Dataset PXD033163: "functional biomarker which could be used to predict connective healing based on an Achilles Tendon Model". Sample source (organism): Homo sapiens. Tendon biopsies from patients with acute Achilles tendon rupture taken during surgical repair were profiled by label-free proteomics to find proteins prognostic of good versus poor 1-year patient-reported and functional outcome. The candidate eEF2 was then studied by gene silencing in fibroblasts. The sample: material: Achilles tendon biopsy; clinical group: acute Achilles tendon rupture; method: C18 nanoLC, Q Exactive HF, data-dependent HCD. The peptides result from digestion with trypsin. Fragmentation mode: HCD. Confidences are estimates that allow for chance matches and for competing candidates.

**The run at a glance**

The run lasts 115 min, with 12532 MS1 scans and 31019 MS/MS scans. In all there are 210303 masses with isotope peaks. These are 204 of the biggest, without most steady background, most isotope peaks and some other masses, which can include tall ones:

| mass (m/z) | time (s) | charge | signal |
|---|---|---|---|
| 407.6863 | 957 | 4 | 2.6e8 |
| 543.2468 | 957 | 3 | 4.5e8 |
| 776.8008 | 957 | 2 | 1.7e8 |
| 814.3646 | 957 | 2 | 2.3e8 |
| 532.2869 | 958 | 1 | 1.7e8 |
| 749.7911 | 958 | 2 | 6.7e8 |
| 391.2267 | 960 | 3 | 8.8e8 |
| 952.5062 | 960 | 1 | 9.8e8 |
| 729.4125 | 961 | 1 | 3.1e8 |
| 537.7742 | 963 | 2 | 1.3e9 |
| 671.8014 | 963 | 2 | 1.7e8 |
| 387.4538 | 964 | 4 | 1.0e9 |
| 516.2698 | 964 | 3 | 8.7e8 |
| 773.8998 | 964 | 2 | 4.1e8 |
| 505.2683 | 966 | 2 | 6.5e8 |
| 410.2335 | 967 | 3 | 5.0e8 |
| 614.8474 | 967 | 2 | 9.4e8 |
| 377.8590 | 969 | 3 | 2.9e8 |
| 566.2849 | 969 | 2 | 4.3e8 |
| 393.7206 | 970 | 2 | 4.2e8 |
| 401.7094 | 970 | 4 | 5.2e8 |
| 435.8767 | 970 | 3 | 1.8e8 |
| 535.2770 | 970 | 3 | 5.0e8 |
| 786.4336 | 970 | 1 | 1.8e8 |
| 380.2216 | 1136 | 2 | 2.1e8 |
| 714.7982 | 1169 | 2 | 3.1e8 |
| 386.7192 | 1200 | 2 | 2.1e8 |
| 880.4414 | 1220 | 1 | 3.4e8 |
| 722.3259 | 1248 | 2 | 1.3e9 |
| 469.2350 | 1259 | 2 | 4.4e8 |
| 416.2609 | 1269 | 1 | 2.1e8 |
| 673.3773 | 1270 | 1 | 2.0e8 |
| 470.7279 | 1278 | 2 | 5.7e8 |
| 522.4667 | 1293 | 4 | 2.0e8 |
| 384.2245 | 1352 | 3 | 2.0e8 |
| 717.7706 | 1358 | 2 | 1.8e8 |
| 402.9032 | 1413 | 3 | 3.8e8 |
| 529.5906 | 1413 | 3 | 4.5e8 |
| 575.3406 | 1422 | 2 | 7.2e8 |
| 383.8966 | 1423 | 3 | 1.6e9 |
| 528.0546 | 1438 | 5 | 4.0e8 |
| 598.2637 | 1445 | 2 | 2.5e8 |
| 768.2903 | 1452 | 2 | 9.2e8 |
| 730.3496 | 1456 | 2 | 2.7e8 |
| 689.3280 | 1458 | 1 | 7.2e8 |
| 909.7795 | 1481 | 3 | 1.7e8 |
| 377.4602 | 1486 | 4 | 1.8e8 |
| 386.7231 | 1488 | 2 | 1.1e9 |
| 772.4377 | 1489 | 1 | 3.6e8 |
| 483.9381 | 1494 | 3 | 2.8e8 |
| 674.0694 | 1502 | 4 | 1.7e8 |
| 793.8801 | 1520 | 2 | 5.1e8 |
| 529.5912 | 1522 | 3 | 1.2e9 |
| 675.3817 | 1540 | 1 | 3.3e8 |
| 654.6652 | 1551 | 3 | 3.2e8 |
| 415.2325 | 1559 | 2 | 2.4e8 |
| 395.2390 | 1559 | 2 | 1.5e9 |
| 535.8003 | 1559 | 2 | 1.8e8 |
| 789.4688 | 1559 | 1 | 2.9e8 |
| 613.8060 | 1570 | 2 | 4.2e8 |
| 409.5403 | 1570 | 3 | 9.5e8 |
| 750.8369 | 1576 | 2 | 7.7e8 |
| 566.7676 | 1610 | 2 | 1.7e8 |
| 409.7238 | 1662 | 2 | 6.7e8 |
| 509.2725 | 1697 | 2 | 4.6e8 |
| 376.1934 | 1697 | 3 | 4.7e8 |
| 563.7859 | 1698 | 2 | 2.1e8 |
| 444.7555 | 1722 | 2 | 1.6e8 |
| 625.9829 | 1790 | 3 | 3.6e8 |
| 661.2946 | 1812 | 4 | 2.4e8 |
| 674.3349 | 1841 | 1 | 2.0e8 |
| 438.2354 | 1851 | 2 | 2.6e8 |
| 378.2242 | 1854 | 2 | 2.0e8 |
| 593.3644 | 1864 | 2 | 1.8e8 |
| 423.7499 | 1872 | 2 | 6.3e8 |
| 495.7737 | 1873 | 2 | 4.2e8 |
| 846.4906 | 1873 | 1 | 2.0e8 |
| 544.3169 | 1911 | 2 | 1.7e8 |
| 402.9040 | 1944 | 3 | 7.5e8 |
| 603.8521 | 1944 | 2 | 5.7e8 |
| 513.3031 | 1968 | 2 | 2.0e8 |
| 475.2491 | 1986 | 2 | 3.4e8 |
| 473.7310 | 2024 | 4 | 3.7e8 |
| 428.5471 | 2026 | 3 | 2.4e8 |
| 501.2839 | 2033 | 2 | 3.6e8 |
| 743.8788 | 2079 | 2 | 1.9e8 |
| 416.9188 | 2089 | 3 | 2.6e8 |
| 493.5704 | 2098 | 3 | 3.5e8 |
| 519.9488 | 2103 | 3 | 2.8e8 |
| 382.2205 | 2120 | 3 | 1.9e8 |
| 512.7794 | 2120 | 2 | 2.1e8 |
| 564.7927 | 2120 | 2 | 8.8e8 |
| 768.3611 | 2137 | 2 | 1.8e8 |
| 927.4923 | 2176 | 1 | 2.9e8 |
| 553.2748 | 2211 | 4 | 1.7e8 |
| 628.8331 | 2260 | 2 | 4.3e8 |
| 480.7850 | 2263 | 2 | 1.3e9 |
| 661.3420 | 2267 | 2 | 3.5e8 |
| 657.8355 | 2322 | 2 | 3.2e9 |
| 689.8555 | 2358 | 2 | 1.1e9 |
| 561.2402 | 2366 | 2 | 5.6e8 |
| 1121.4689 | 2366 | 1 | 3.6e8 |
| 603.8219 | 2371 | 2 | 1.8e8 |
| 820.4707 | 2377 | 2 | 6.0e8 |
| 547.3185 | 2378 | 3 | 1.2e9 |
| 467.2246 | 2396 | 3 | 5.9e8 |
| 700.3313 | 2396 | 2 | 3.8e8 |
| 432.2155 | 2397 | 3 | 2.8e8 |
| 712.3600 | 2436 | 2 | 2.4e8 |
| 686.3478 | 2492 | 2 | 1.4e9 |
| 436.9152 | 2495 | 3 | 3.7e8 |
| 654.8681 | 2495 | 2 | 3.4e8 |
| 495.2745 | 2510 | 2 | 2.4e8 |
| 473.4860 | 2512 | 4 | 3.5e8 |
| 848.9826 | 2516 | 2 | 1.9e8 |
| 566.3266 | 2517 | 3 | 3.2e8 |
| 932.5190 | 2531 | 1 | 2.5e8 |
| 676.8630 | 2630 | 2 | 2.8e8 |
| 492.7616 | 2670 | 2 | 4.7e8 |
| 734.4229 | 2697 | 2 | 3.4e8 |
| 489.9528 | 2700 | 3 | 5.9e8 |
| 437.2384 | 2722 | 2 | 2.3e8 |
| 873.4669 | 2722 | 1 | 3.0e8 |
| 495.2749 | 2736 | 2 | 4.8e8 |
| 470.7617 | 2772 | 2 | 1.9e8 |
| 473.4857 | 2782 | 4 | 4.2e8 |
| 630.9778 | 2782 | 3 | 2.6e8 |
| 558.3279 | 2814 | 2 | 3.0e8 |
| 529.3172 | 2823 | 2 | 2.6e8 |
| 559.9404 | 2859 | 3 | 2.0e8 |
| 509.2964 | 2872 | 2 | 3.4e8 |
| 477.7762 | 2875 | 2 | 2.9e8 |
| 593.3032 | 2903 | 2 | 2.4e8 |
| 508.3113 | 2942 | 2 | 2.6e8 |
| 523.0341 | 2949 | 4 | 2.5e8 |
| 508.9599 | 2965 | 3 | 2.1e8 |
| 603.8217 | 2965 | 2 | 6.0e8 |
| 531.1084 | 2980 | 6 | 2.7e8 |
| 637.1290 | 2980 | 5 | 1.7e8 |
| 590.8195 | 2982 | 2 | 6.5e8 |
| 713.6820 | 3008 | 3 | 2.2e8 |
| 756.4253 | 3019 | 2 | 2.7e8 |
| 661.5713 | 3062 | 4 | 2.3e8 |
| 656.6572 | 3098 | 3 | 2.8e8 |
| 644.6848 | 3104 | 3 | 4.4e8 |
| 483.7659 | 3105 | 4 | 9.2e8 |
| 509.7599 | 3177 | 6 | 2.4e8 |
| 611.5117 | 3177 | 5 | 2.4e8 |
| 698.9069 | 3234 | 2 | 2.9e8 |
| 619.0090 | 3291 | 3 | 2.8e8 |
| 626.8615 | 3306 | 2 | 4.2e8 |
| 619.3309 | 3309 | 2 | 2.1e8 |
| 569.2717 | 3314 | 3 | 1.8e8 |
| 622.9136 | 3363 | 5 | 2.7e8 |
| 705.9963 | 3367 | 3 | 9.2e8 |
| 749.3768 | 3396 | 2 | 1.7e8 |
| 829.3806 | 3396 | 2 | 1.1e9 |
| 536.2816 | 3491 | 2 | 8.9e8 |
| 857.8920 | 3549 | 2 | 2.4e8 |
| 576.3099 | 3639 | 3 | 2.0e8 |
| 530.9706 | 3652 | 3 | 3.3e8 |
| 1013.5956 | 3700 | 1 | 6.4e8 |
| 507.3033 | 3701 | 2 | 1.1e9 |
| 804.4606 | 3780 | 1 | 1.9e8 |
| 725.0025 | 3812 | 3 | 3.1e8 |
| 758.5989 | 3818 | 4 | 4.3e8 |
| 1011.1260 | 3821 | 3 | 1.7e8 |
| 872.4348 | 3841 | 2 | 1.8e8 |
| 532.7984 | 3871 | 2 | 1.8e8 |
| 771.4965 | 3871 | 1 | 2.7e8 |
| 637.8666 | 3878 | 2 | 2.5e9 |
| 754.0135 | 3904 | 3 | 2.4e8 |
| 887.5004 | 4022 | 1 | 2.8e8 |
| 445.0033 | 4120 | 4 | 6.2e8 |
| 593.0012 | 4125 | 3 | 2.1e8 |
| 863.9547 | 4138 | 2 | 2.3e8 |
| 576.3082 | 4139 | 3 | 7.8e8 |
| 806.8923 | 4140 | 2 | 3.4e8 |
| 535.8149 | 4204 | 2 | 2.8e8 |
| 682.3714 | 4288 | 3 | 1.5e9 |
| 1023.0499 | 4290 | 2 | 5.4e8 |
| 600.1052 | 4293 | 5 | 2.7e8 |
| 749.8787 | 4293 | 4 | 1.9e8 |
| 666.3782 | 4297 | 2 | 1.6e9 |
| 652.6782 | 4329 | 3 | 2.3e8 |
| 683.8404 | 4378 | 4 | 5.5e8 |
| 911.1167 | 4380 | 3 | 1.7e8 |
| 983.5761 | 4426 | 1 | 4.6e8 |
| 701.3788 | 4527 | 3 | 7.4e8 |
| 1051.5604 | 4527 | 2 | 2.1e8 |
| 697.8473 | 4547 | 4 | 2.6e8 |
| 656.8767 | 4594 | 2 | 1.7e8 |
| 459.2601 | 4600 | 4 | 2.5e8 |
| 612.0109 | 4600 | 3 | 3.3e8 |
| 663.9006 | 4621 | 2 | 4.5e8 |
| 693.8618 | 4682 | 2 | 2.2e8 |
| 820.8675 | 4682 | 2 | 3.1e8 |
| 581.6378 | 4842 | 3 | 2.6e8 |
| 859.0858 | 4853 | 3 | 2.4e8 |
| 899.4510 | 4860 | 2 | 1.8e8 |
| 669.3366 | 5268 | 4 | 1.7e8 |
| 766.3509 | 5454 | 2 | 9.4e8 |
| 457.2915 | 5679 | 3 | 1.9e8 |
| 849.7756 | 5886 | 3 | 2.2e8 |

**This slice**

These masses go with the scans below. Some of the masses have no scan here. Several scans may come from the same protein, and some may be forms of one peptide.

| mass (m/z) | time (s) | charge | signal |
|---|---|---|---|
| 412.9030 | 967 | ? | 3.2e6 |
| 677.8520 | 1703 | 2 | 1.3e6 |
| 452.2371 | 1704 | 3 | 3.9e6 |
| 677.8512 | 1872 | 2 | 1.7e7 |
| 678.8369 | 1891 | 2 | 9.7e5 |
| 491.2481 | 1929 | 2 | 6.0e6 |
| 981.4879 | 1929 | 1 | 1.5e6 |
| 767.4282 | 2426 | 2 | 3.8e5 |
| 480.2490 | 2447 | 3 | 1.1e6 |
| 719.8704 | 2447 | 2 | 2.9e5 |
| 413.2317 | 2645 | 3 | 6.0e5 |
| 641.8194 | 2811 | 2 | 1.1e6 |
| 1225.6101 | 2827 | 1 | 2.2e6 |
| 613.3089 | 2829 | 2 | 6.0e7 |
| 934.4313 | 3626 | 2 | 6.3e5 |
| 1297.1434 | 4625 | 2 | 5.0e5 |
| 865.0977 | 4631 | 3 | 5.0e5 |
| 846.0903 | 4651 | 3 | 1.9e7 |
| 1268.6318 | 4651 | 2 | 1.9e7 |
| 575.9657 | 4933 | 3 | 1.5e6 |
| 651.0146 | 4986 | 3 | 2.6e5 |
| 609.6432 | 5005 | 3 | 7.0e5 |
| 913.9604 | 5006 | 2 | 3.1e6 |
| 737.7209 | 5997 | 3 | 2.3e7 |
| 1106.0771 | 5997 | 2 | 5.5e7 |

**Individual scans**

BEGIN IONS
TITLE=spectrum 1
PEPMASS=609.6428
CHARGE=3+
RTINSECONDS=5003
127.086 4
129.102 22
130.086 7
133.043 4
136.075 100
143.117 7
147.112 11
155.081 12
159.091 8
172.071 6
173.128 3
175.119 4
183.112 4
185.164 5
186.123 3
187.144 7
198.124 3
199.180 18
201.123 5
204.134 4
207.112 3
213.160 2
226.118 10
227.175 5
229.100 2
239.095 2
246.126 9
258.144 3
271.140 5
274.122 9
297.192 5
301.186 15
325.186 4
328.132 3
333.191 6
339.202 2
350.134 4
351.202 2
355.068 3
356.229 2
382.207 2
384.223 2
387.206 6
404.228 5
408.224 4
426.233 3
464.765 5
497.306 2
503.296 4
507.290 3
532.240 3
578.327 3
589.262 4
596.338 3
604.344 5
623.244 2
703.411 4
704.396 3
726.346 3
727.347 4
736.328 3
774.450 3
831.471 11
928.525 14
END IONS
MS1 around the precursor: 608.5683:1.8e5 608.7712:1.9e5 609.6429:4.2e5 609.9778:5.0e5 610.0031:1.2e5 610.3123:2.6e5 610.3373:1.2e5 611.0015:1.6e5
ID: C[+57.0215]LISDFYPGAVTVAWK, 99%
Protein: Immunoglobulin lambda-1 light chain (P0DOX8) (or a close relative)
Fragment annotation: 147.112 y1, 333.191 y2, 404.228 y3, 503.296 y4, 604.344 y5, 703.411 y6, 774.450 y7, 831.471 y8, 928.525 y9, 464.765 y9^2+, 274.122 b2, 387.206 b3, 589.262 b5, 736.328 b6, 129.102 y1-18, 130.086 y1-17, 133.043 a1, 246.126 a2, 127.086 int(PG-28), 155.081 int(PG), 173.128 int(IS-28), 183.112 int(IS-18), 199.180 int(LI-28), 201.123 int(IS), 226.118 int(PGA), 227.175 int(LI), 325.186 int(PGAV), 350.134 int(SDF), 426.233 int(PGAVT), 136.075 Y immonium, 159.091 W immonium

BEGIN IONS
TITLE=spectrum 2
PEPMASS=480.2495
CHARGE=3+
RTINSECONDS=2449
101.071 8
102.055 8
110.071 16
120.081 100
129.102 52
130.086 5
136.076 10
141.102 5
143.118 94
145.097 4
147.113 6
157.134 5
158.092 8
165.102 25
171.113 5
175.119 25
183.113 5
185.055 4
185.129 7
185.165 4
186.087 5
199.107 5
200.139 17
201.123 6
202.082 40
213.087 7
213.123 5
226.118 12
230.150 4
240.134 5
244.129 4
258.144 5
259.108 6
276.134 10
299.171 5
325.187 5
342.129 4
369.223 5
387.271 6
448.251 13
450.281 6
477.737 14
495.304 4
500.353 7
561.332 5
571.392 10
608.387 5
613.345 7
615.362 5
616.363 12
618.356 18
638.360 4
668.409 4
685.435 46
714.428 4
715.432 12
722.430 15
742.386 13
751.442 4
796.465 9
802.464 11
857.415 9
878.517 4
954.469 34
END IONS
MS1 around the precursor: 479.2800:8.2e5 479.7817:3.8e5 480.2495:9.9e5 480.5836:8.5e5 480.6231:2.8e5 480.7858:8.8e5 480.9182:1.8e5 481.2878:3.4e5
ID: [+57.0215]-ISNIPDEYFKR, 85%
Protein: Lumican (LUM, P51884)
Fragment annotation: 175.119 y1, 450.281 y3, 613.345 y4, 742.386 y5, 857.415 y6, 954.469 y7, 477.737 y7^2+, 171.113 b1, 258.144 b2, 158.092 y1-17, 240.134 b2-18, 143.118 a1, 230.150 a2, 202.082 int(SN), 213.087 int(PD), 325.187 int(NIP), 342.129 int(PDE), 102.055 E immonium, 120.081 F immonium, 136.076 Y immonium

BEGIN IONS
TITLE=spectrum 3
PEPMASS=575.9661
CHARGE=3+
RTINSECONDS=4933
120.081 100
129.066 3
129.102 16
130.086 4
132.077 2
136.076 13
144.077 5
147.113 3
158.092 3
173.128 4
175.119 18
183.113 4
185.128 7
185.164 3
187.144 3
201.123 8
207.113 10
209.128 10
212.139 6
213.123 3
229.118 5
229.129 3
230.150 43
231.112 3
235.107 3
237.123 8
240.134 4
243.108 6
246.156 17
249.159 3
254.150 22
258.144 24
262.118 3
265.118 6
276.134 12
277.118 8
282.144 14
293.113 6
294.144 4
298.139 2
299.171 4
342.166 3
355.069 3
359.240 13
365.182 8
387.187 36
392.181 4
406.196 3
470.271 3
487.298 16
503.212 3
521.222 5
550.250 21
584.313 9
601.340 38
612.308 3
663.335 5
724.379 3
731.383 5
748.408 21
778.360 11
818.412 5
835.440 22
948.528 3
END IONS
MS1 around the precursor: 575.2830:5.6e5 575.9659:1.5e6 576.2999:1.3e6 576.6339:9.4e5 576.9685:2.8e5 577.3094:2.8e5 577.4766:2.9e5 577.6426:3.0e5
ID: [+57.0215]-SLEYLDLSFNQIAR, 75%
Protein: Lumican (LUM, P51884), if the peptide is right
Fragment annotation: 175.119 y1, 246.156 y2, 359.240 y3, 487.298 y4, 601.340 y5, 748.408 y6, 835.440 y7, 948.528 y8, 258.144 b2, 387.187 b3, 550.250 b4, 663.335 b5, 778.360 b6, 158.092 y1-17, 229.129 y2-17, 470.271 y4-17, 584.313 y5-17, 731.383 y6-17, 818.412 y7-17, 240.134 b2-18, 230.150 a2, 173.128 int(LS-28), 183.113 int(LS-18), 185.128 int(IA), 201.123 int(LS), 207.113 int(SF-28), 229.118 int(LD), 235.107 int(SF), 243.108 int(NQ), 262.118 int(FN), 265.118 int(EY-28), 293.113 int(EY), 392.181 int(YLD), 406.196 int(LEY), 521.222 int(EYLD), 120.081 F immonium, 136.076 Y immonium

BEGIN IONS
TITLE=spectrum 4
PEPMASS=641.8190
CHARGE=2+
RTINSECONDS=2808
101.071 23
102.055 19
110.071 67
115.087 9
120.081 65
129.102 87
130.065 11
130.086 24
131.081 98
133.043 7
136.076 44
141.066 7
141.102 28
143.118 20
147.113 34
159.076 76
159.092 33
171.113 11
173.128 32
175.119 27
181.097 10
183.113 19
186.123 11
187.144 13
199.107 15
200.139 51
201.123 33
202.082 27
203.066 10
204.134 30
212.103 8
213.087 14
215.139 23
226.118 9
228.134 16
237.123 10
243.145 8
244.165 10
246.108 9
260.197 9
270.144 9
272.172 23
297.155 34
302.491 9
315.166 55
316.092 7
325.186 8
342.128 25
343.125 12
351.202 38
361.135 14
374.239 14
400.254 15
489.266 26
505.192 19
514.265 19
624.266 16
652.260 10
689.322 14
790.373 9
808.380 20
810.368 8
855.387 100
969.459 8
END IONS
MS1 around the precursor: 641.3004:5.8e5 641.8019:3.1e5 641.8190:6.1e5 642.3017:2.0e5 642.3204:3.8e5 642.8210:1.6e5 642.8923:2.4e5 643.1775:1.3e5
ID: unassigned

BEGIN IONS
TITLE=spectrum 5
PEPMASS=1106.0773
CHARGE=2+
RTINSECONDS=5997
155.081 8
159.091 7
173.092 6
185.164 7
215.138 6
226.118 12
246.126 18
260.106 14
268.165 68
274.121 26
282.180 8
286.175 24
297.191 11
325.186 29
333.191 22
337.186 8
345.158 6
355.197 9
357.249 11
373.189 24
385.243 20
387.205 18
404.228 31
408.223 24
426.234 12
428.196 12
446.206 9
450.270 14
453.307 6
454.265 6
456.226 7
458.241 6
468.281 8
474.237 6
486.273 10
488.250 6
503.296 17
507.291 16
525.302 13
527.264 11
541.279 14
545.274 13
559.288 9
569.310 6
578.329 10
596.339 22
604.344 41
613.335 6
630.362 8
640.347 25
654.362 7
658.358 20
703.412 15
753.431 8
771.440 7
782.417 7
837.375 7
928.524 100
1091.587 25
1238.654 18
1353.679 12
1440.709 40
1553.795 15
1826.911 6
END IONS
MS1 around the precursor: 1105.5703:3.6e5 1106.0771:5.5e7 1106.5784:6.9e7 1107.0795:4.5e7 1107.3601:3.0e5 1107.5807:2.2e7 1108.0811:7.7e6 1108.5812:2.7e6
Compared with scan 1, this peptide measures about 384.23 Da heavier. Shared peaks include scan 1's y2, y3, y4, y5, y6 and y9. Shifted by that mass: scan 1's b2 to 658.358 (b6 here), b3 to 771.440 (b7 here).
ID: ATLVC[+57.0215]LISDFYPGAVTVAWK, 99%
Protein: Immunoglobulin lambda-1 light chain (P0DOX8) (or a close relative)
Fragment annotation: 333.191 y2, 404.228 y3, 503.296 y4, 604.344 y5, 703.412 y6, 928.524 y9, 1091.587 y10, 1238.654 y11, 1353.679 y12, 1440.709 y13, 1553.795 y14, 1826.911 y16, 173.092 b2, 286.175 b3, 385.243 b4, 545.274 b5, 658.358 b6, 771.440 b7, 387.205 y3-17, 486.273 y4-17, 155.081 b2-18, 268.165 b3-18, 527.264 b5-18, 640.347 b6-18, 753.431 b7-18, 357.249 a4, 630.362 a6, 215.138 int(TL), 226.118 int(PGA), 246.126 int(C[+57.0215]L-28), 260.106 int(VC[+57.0215]), 274.121 int(C[+57.0215]L), 325.186 int(PGAV), 373.189 int(LVC[+57.0215]), 426.234 int(PGAVT), 458.241 int(TVAW), 474.237 int(TLVC[+57.0215]), 525.302 int(PGAVTV), 159.091 W immonium

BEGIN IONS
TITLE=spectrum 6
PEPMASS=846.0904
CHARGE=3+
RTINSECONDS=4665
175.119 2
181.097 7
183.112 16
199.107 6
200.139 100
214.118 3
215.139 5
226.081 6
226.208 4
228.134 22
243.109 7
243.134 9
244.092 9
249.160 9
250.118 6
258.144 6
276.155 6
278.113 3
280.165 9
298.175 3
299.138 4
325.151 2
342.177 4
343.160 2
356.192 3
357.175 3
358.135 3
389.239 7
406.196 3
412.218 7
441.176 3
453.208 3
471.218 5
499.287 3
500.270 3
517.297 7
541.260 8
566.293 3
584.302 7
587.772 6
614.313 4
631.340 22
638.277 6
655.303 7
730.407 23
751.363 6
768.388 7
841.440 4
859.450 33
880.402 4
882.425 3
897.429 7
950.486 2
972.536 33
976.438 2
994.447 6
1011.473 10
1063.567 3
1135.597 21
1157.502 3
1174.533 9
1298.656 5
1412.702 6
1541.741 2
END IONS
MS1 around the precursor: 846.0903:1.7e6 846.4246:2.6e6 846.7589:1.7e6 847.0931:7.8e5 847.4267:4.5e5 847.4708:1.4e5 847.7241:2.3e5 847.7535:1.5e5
ID: NIPTVNENLENYYLEVNQLEK, 99%
Protein: Lumican (LUM, P51884)
Fragment annotation: 276.155 y2, 389.239 y3, 517.297 y4, 631.340 y5, 730.407 y6, 859.450 y7, 972.536 y8, 1135.597 y9, 1298.656 y10, 1412.702 y11, 1541.741 y12, 228.134 b2, 768.388 b7, 882.425 b8, 258.144 y2-18, 499.287 y4-18, 500.270 y4-17, 614.313 y5-17, 841.440 y7-18, 751.363 b7-17, 200.139 a2, 181.097 int(PT-18), 199.107 int(PT), 214.118 int(VN), 215.139 int(LE-28), 226.081 int(NE-18), 243.109 int(NQ), 243.134 int(LE), 244.092 int(NE), 250.118 int(NY-28), 278.113 int(NY), 280.165 int(PTV-18), 298.175 int(PTV), 325.151 int(VNE-18), 342.177 int(VNQ), 343.160 int(VNE), 356.192 int(NQL), 357.175 int(ENL), 358.135 int(NEN), 406.196 int(YLE), 412.218 int(PTVN), 441.176 int(NYY), 471.218 int(NENL), 541.260 int(PTVNE), 655.303 int(PTVNEN)

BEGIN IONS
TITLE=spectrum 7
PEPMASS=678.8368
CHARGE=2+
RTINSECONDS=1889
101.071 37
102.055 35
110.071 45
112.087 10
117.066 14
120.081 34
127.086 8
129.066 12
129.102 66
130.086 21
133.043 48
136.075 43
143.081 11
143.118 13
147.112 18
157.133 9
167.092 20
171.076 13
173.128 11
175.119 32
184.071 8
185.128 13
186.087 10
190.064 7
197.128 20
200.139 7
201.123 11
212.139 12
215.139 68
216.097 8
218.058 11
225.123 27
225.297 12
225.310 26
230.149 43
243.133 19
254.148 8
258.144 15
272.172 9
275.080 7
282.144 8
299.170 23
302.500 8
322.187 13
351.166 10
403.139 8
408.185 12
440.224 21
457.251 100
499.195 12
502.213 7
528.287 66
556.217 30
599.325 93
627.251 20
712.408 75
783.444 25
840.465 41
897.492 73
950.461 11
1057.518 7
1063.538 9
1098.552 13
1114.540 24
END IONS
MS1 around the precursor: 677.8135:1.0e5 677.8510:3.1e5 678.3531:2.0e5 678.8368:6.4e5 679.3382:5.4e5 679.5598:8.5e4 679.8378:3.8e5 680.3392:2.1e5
ID: ELGC[+57.0215]GGALAAPGGAR, 99%
Protein: Soluble scavenger receptor cysteine-rich domain-containing protein SSC5D (SSC5D, A1L4H1)
Fragment annotation: 175.119 y1, 457.251 y5, 528.287 y6, 599.325 y7, 712.408 y8, 783.444 y9, 840.465 y10, 897.492 y11, 1057.518 y12, 1114.540 y13, 243.133 b2, 440.224 y5-17, 225.123 b2-18, 282.144 b3-18, 499.195 b5-18, 556.217 b6-18, 627.251 b7-18, 102.055 a1, 215.139 a2, 101.071 int(GA-28), 129.066 int(GA), 143.081 int(AA), 157.133 int(AL-28), 185.128 int(AL), 186.087 int(GGA), 190.064 int(GC[+57.0215]-28), 218.058 int(GC[+57.0215]), 275.080 int(GC[+57.0215]G), 299.170 int(GGAL), 112.087 R-17 immonium, 133.043 C(cam) immonium

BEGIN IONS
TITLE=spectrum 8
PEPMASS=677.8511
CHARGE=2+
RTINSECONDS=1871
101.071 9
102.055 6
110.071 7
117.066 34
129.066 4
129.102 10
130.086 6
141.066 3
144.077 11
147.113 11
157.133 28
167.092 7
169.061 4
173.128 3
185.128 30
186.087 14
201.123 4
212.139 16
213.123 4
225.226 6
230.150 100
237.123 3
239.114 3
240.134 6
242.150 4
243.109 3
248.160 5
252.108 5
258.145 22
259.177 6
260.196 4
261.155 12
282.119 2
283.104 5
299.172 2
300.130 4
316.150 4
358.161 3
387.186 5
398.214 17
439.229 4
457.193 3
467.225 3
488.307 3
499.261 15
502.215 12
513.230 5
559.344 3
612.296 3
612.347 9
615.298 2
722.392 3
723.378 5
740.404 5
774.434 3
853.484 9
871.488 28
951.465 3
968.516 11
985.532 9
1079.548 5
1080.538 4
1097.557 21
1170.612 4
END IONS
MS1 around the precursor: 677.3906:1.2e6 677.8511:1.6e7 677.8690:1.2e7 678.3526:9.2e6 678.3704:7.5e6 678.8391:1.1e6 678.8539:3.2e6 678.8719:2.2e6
ID: [+57.0215]-SLEDLQLTHNK, 65%
Protein: Lumican (LUM, P51884), if the peptide is right
Fragment annotation: 147.113 y1, 261.155 y2, 398.214 y3, 499.261 y4, 612.347 y5, 740.404 y6, 853.484 y7, 968.516 y8, 1097.557 y9, 258.145 b2, 387.186 b3, 502.215 b4, 615.298 b5, 129.102 y1-18, 130.086 y1-17, 722.392 y6-18, 723.378 y6-17, 1079.548 y9-18, 1080.538 y9-17, 240.134 b2-18, 117.066 a1, 230.150 a2, 239.114 int(TH), 242.150 int(LQ), 252.108 int(HN), 358.161 int(LED), 101.071 Q immonium, 102.055 E immonium, 110.071 H immonium

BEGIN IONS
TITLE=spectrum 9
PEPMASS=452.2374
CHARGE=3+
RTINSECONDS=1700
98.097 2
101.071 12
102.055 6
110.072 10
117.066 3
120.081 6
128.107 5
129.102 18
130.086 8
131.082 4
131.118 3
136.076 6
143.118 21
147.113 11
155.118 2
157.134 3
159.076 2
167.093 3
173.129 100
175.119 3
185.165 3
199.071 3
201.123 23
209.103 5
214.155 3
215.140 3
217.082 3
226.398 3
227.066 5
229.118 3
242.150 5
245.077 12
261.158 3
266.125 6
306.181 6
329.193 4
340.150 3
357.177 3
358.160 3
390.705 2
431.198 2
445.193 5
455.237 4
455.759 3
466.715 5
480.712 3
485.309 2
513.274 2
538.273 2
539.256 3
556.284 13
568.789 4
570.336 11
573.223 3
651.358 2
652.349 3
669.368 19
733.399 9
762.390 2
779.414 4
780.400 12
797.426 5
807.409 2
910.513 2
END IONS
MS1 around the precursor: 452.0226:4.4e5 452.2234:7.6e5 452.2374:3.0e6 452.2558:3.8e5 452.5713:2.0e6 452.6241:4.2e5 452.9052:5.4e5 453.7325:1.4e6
ID: SLEDLQLTH[+57.0215]NK, 90%
Protein: Lumican (LUM, P51884)
Fragment annotation: 147.113 y1, 261.158 y2, 131.082 y2^2+, 455.237 y3, 556.284 y4, 669.368 y5, 797.426 y6, 910.513 y7, 455.759 y7^2+, 513.274 y8^2+, 201.123 b2, 445.193 b4, 129.102 y1-18, 130.086 y1-17, 538.273 y4-18, 539.256 y4-17, 651.358 y5-18, 779.414 y6-18, 780.400 y6-17, 390.705 y6-17^2+, 568.789 y9-18^2+, 173.129 a2, 214.155 int(LQ-28), 215.140 int(LT), 217.082 int(ED-28), 227.066 int(ED-18), 229.118 int(DL), 242.150 int(LQ), 245.077 int(ED), 340.150 int(LED-18), 357.177 int(DLQ), 358.160 int(LED), 101.071 Q immonium, 102.055 E immonium, 110.072 H immonium

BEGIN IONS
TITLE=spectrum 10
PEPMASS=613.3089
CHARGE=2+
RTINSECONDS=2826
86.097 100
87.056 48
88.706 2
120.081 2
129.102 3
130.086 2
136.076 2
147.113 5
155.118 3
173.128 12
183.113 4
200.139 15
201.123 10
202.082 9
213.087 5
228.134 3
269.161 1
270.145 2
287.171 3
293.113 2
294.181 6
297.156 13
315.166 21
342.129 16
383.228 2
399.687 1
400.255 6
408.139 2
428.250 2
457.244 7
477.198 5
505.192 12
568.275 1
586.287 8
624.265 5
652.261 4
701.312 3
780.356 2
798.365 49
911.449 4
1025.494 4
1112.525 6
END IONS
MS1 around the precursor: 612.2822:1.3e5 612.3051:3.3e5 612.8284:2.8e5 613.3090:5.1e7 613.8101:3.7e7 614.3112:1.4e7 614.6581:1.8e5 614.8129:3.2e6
ID: ISNIPDEYFK, 99%
Protein: Lumican (LUM, P51884)
Fragment annotation: 147.113 y1, 294.181 y2, 457.244 y3, 586.287 y4, 701.312 y5, 798.365 y6, 399.687 y6^2+, 911.449 y7, 1025.494 y8, 1112.525 y9, 201.123 b2, 315.166 b3, 428.250 b4, 129.102 y1-18, 130.086 y1-17, 568.275 y4-18, 780.356 y6-18, 183.113 b2-18, 297.156 b3-18, 173.128 a2, 287.171 a3, 400.255 a4, 200.139 int(NI-28), 202.082 int(SN), 213.087 int(PD), 228.134 int(NI), 293.113 int(EY), 342.129 int(PDE), 408.139 int(DEY), 505.192 int(PDEY), 652.261 int(PDEYF), 86.097 L/I immonium, 87.056 N immonium, 120.081 F immonium, 136.076 Y immonium

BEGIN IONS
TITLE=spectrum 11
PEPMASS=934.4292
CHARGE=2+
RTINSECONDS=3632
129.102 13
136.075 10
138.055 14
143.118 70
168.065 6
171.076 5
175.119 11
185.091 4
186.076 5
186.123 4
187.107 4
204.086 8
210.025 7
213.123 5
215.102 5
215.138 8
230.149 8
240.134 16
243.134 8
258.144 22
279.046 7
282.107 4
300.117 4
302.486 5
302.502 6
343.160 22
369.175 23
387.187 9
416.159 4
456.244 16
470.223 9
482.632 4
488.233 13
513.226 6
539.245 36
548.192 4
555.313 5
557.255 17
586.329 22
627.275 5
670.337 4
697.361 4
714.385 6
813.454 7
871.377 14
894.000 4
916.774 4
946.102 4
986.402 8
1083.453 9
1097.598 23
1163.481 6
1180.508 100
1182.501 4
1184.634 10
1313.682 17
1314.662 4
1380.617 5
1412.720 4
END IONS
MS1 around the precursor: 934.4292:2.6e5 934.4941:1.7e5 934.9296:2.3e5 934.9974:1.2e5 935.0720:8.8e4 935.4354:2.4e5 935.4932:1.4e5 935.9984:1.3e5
ID: [+57.0215]-ISETSLPPDMYEC[+57.0215]LR, 70%
Protein: Lumican (LUM, P51884), if the peptide is right
Fragment annotation: 175.119 y1, 871.377 y6, 986.402 y7, 1083.453 y8, 1180.508 y9, 1380.617 y11, 258.144 b2, 387.187 b3, 488.233 b4, 1163.481 y9-17, 240.134 b2-18, 369.175 b3-18, 470.223 b4-18, 557.255 b5-18, 670.337 b6-18, 143.118 a1, 230.149 a2, 136.075 Y immonium

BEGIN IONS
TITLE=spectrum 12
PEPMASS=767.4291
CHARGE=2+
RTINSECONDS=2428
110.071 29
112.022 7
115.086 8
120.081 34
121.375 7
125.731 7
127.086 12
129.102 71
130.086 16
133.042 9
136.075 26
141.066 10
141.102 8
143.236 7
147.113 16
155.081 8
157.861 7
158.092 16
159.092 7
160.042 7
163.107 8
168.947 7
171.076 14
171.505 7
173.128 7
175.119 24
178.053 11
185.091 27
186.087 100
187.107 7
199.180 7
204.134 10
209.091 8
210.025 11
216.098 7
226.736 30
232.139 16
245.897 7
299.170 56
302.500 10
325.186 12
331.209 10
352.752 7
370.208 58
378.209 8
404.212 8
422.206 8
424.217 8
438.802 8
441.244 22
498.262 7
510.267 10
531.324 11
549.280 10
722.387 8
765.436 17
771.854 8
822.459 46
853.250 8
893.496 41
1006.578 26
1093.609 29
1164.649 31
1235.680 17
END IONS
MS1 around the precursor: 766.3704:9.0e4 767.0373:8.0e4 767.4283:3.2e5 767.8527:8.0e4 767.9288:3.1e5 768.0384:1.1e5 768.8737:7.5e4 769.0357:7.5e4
ID: [+57.0215]-AGLAASLAGPHSIVGR, 75%
Protein: Extracellular superoxide dismutase [Cu-Zn] (SOD3, P08294), if the peptide is right
Fragment annotation: 175.119 y1, 232.139 y2, 331.209 y3, 531.324 y5, 765.436 y7, 822.459 y8, 893.496 y9, 1006.578 y10, 1093.609 y11, 1164.649 y12, 1235.680 y13, 186.087 b2, 299.170 b3, 370.208 b4, 441.244 b5, 510.267 b6-18, 158.092 a2, 127.086 int(GP-28), 155.081 int(GP), 110.071 H immonium

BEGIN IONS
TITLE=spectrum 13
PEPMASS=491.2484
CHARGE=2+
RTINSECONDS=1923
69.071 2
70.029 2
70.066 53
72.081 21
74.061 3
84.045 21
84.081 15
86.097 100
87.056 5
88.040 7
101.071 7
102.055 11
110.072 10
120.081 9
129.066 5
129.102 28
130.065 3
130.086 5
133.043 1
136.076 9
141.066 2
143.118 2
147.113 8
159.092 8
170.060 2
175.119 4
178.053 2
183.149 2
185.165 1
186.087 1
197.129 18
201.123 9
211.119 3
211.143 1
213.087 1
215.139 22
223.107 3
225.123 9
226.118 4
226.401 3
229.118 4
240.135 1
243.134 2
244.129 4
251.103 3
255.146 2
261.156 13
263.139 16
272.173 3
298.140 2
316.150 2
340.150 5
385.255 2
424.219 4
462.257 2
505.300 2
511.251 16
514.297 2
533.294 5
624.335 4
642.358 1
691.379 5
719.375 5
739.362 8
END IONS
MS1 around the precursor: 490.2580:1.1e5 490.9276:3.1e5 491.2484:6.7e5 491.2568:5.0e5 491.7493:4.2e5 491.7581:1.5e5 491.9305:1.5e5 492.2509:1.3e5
ID: ELDLSYNK, 99%
Protein: Lumican (LUM, P51884)
Fragment annotation: 147.113 y1, 261.156 y2, 424.219 y3, 511.251 y4, 624.335 y5, 739.362 y6, 243.134 b2, 129.102 y1-18, 130.086 y1-17, 244.129 y2-17, 225.123 b2-18, 340.150 b3-18, 102.055 a1, 215.139 a2, 201.123 int(LS), 223.107 int(SY-28), 229.118 int(LD), 251.103 int(SY), 298.140 int(DLS-18), 316.150 int(DLS), 84.045 E-18 immonium, 84.081 K-17 immonium, 86.097 L/I immonium, 87.056 N immonium, 88.040 D immonium, 136.076 Y immonium

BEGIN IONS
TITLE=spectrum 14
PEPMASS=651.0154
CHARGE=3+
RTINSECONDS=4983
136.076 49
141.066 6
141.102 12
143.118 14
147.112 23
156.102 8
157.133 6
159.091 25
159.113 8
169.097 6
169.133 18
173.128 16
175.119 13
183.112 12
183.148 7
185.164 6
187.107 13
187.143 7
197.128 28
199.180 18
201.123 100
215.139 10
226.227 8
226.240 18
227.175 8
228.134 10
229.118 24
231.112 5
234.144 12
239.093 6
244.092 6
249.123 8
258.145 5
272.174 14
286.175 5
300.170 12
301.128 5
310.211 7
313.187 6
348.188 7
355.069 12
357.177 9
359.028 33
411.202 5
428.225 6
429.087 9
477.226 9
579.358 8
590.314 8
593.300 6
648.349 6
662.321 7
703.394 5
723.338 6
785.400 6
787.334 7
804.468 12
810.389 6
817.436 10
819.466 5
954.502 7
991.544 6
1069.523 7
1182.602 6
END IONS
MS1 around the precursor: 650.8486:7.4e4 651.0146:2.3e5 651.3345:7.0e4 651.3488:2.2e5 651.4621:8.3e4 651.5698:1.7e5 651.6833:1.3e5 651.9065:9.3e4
ID: DLQWLILDHNLLENSK, 99%
Protein: Lumican (LUM, P51884)
Fragment annotation: 147.112 y1, 234.144 y2, 348.188 y3, 477.226 y4, 590.314 y5, 703.394 y6, 817.436 y7, 954.502 y8, 1069.523 y9, 1182.602 y10, 648.349 y11^2+, 229.118 b2, 357.177 b3, 201.123 a2, 428.225 int(LQW), 159.091 W immonium

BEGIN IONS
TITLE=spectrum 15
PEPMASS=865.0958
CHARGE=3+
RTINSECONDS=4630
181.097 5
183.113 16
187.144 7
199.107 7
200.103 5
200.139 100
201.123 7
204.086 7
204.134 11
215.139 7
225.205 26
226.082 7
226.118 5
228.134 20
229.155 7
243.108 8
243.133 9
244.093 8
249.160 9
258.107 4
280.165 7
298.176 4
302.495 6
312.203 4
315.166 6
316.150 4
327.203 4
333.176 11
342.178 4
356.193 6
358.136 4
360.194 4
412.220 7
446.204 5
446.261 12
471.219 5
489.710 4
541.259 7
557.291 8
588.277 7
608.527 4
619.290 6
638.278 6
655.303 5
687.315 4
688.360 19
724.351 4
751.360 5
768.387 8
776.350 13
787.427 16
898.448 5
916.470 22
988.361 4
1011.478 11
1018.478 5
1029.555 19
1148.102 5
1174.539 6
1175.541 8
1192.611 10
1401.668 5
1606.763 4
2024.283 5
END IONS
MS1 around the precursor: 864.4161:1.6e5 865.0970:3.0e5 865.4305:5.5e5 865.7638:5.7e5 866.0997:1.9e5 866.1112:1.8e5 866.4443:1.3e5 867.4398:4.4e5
ID: NIPTVNENLENYYLEVNQLEK[+57.0215], 30%; alternatively NIPTVNENLENYYLEVNQLE[+57.0215]K, 10%
Localization is not certain.
Protein: Lumican (LUM, P51884), if the peptide is right
Fragment annotation, assuming the first: 204.134 y1, 333.176 y2, 446.261 y3, 688.360 y5, 787.427 y6, 916.470 y7, 1029.555 y8, 1192.611 y9, 228.134 b2, 768.387 b7, 1401.668 b12, 315.166 y2-18, 316.150 y2-17, 557.291 y4-17, 751.360 b7-17, 200.139 a2, 181.097 int(PT-18), 183.113 int(TV-18), 199.107 int(PT), 201.123 int(TV), 215.139 int(LE-28), 226.082 int(NE-18), 243.108 int(NQ), 243.133 int(LE), 244.093 int(NE), 280.165 int(PTV-18), 298.176 int(PTV), 342.178 int(VNQ), 356.193 int(NQL), 358.136 int(NEN), 412.220 int(PTVN), 471.219 int(NENL), 541.259 int(PTVNE), 655.303 int(PTVNEN)

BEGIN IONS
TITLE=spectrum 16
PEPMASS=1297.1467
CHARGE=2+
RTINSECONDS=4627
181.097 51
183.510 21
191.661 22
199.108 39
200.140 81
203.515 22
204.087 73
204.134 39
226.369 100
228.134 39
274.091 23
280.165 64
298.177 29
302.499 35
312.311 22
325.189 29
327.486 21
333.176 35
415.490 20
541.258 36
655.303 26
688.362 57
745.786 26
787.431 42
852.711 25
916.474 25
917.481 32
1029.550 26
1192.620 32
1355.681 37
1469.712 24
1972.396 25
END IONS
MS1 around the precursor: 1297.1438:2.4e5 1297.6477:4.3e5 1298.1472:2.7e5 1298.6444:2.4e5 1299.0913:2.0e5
Relative to scan 6, this peptide measures about 57.03 Da heavier. Shared peaks include that scan's b2. Moved by the same mass: scan 6's y2 to 333.176, y5 to 688.362, y6 to 787.431, y7 to 916.474, y8 to 1029.550.
ID: NIPTVNENLENYYLEVNQLEK[+57.0215], 55%; alternatively NIPTVNENLENYYLEVNQLE[+57.0215]K, 20%
Localization is not certain.
Protein: Lumican (LUM, P51884), if the peptide is right
Fragment annotation, assuming the first: 204.134 y1, 333.176 y2, 688.362 y5, 787.431 y6, 916.474 y7, 1029.550 y8, 1192.620 y9, 1355.681 y10, 228.134 b2, 325.189 b3, 200.140 a2, 280.165 int(PTV-18), 298.177 int(PTV), 541.258 int(PTVNE), 655.303 int(PTVNEN)

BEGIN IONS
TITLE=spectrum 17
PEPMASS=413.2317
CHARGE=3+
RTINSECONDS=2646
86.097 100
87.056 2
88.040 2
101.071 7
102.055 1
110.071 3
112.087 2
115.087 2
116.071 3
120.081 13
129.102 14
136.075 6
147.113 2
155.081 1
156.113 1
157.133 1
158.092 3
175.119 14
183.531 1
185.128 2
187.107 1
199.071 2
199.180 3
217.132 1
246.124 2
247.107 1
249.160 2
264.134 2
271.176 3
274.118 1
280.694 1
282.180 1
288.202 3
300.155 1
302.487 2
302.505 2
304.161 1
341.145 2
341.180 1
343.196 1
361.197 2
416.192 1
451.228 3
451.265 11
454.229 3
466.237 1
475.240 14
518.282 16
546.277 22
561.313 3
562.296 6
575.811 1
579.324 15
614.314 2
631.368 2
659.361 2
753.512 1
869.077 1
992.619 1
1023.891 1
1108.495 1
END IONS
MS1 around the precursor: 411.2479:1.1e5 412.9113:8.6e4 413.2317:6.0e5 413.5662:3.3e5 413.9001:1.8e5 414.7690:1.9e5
ID: [+57.0215]-RFNALQYLR, 65%
Protein: Lumican (LUM, P51884), if the peptide is right
Fragment annotation: 175.119 y1, 288.202 y2, 451.265 y3, 579.324 y4, 361.197 b2, 475.240 b3, 546.277 b4, 659.361 b5, 158.092 y1-17, 271.176 y2-17, 561.313 y4-18, 562.296 y4-17, 518.282 a4, 631.368 a5, 157.133 int(AL-28), 185.128 int(AL), 86.097 L/I immonium, 87.056 N immonium, 101.071 Q immonium, 112.087 R-17 immonium, 120.081 F immonium, 136.075 Y immonium

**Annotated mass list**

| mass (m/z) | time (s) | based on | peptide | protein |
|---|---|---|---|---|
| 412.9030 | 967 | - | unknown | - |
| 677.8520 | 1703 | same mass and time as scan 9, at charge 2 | SLEDLQLTH[+57.0215]NK | LUM |
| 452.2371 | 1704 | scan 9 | SLEDLQLTH[+57.0215]NK | LUM |
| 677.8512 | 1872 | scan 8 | [+57.0215]-SLEDLQLTHNK (uncertain) | LUM, if the peptide is right |
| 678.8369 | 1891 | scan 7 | ELGC[+57.0215]GGALAAPGGAR | SSC5D |
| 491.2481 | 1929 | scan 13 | ELDLSYNK | LUM |
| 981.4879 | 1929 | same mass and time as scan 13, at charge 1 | ELDLSYNK | LUM |
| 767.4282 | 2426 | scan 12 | [+57.0215]-AGLAASLAGPHSIVGR (uncertain) | SOD3, if the peptide is right |
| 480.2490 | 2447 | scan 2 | [+57.0215]-ISNIPDEYFKR | LUM |
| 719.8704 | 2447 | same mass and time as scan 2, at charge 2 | [+57.0215]-ISNIPDEYFKR | LUM |
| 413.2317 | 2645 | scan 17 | [+57.0215]-RFNALQYLR (uncertain) | LUM, if the peptide is right |
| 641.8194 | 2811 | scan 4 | unknown | - |
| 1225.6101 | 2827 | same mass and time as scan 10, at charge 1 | ISNIPDEYFK | LUM |
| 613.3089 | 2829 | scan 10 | ISNIPDEYFK | LUM |
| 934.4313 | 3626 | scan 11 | [+57.0215]-ISETSLPPDMYEC[+57.0215]LR (uncertain) | LUM, if the peptide is right |
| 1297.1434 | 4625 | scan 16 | NIPTVNENLENYYLEVNQLEK[+57.0215] (uncertain) | LUM, if the peptide is right |
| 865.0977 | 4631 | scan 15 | NIPTVNENLENYYLEVNQLEK[+57.0215] (only a guess) | LUM, if the peptide is right |
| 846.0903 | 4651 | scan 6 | NIPTVNENLENYYLEVNQLEK | LUM |
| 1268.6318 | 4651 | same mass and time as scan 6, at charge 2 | NIPTVNENLENYYLEVNQLEK | LUM |
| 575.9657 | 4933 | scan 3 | [+57.0215]-SLEYLDLSFNQIAR (uncertain) | LUM, if the peptide is right |
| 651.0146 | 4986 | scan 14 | DLQWLILDHNLLENSK | LUM |
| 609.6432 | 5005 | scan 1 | C[+57.0215]LISDFYPGAVTVAWK | Immunoglobulin lambda-1 light chain (P0DOX8) (or a close relative) |
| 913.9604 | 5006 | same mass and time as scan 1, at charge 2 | C[+57.0215]LISDFYPGAVTVAWK | Immunoglobulin lambda-1 light chain (P0DOX8) (or a close relative) |
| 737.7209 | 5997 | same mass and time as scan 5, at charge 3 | ATLVC[+57.0215]LISDFYPGAVTVAWK | Immunoglobulin lambda-1 light chain (P0DOX8) (or a close relative) |
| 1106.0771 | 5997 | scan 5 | ATLVC[+57.0215]LISDFYPGAVTVAWK | Immunoglobulin lambda-1 light chain (P0DOX8) (or a close relative) |

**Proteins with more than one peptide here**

- Scans 1 and 5: 2 peptides of Immunoglobulin lambda-1 light chain (P0DOX8). These scans cover residues 134-153 of its 216 residues. Each could also come from a close relative.
- Scans 2, 6, 9, 10, 13 and 14: 6 peptides of Lumican (LUM, P51884). These scans cover residues 91-106, 138-148, 217-227, 258-265 and 268-288 of its 338 residues. Scans 3, 8, 11, 15, 16 and 17 may belong here too.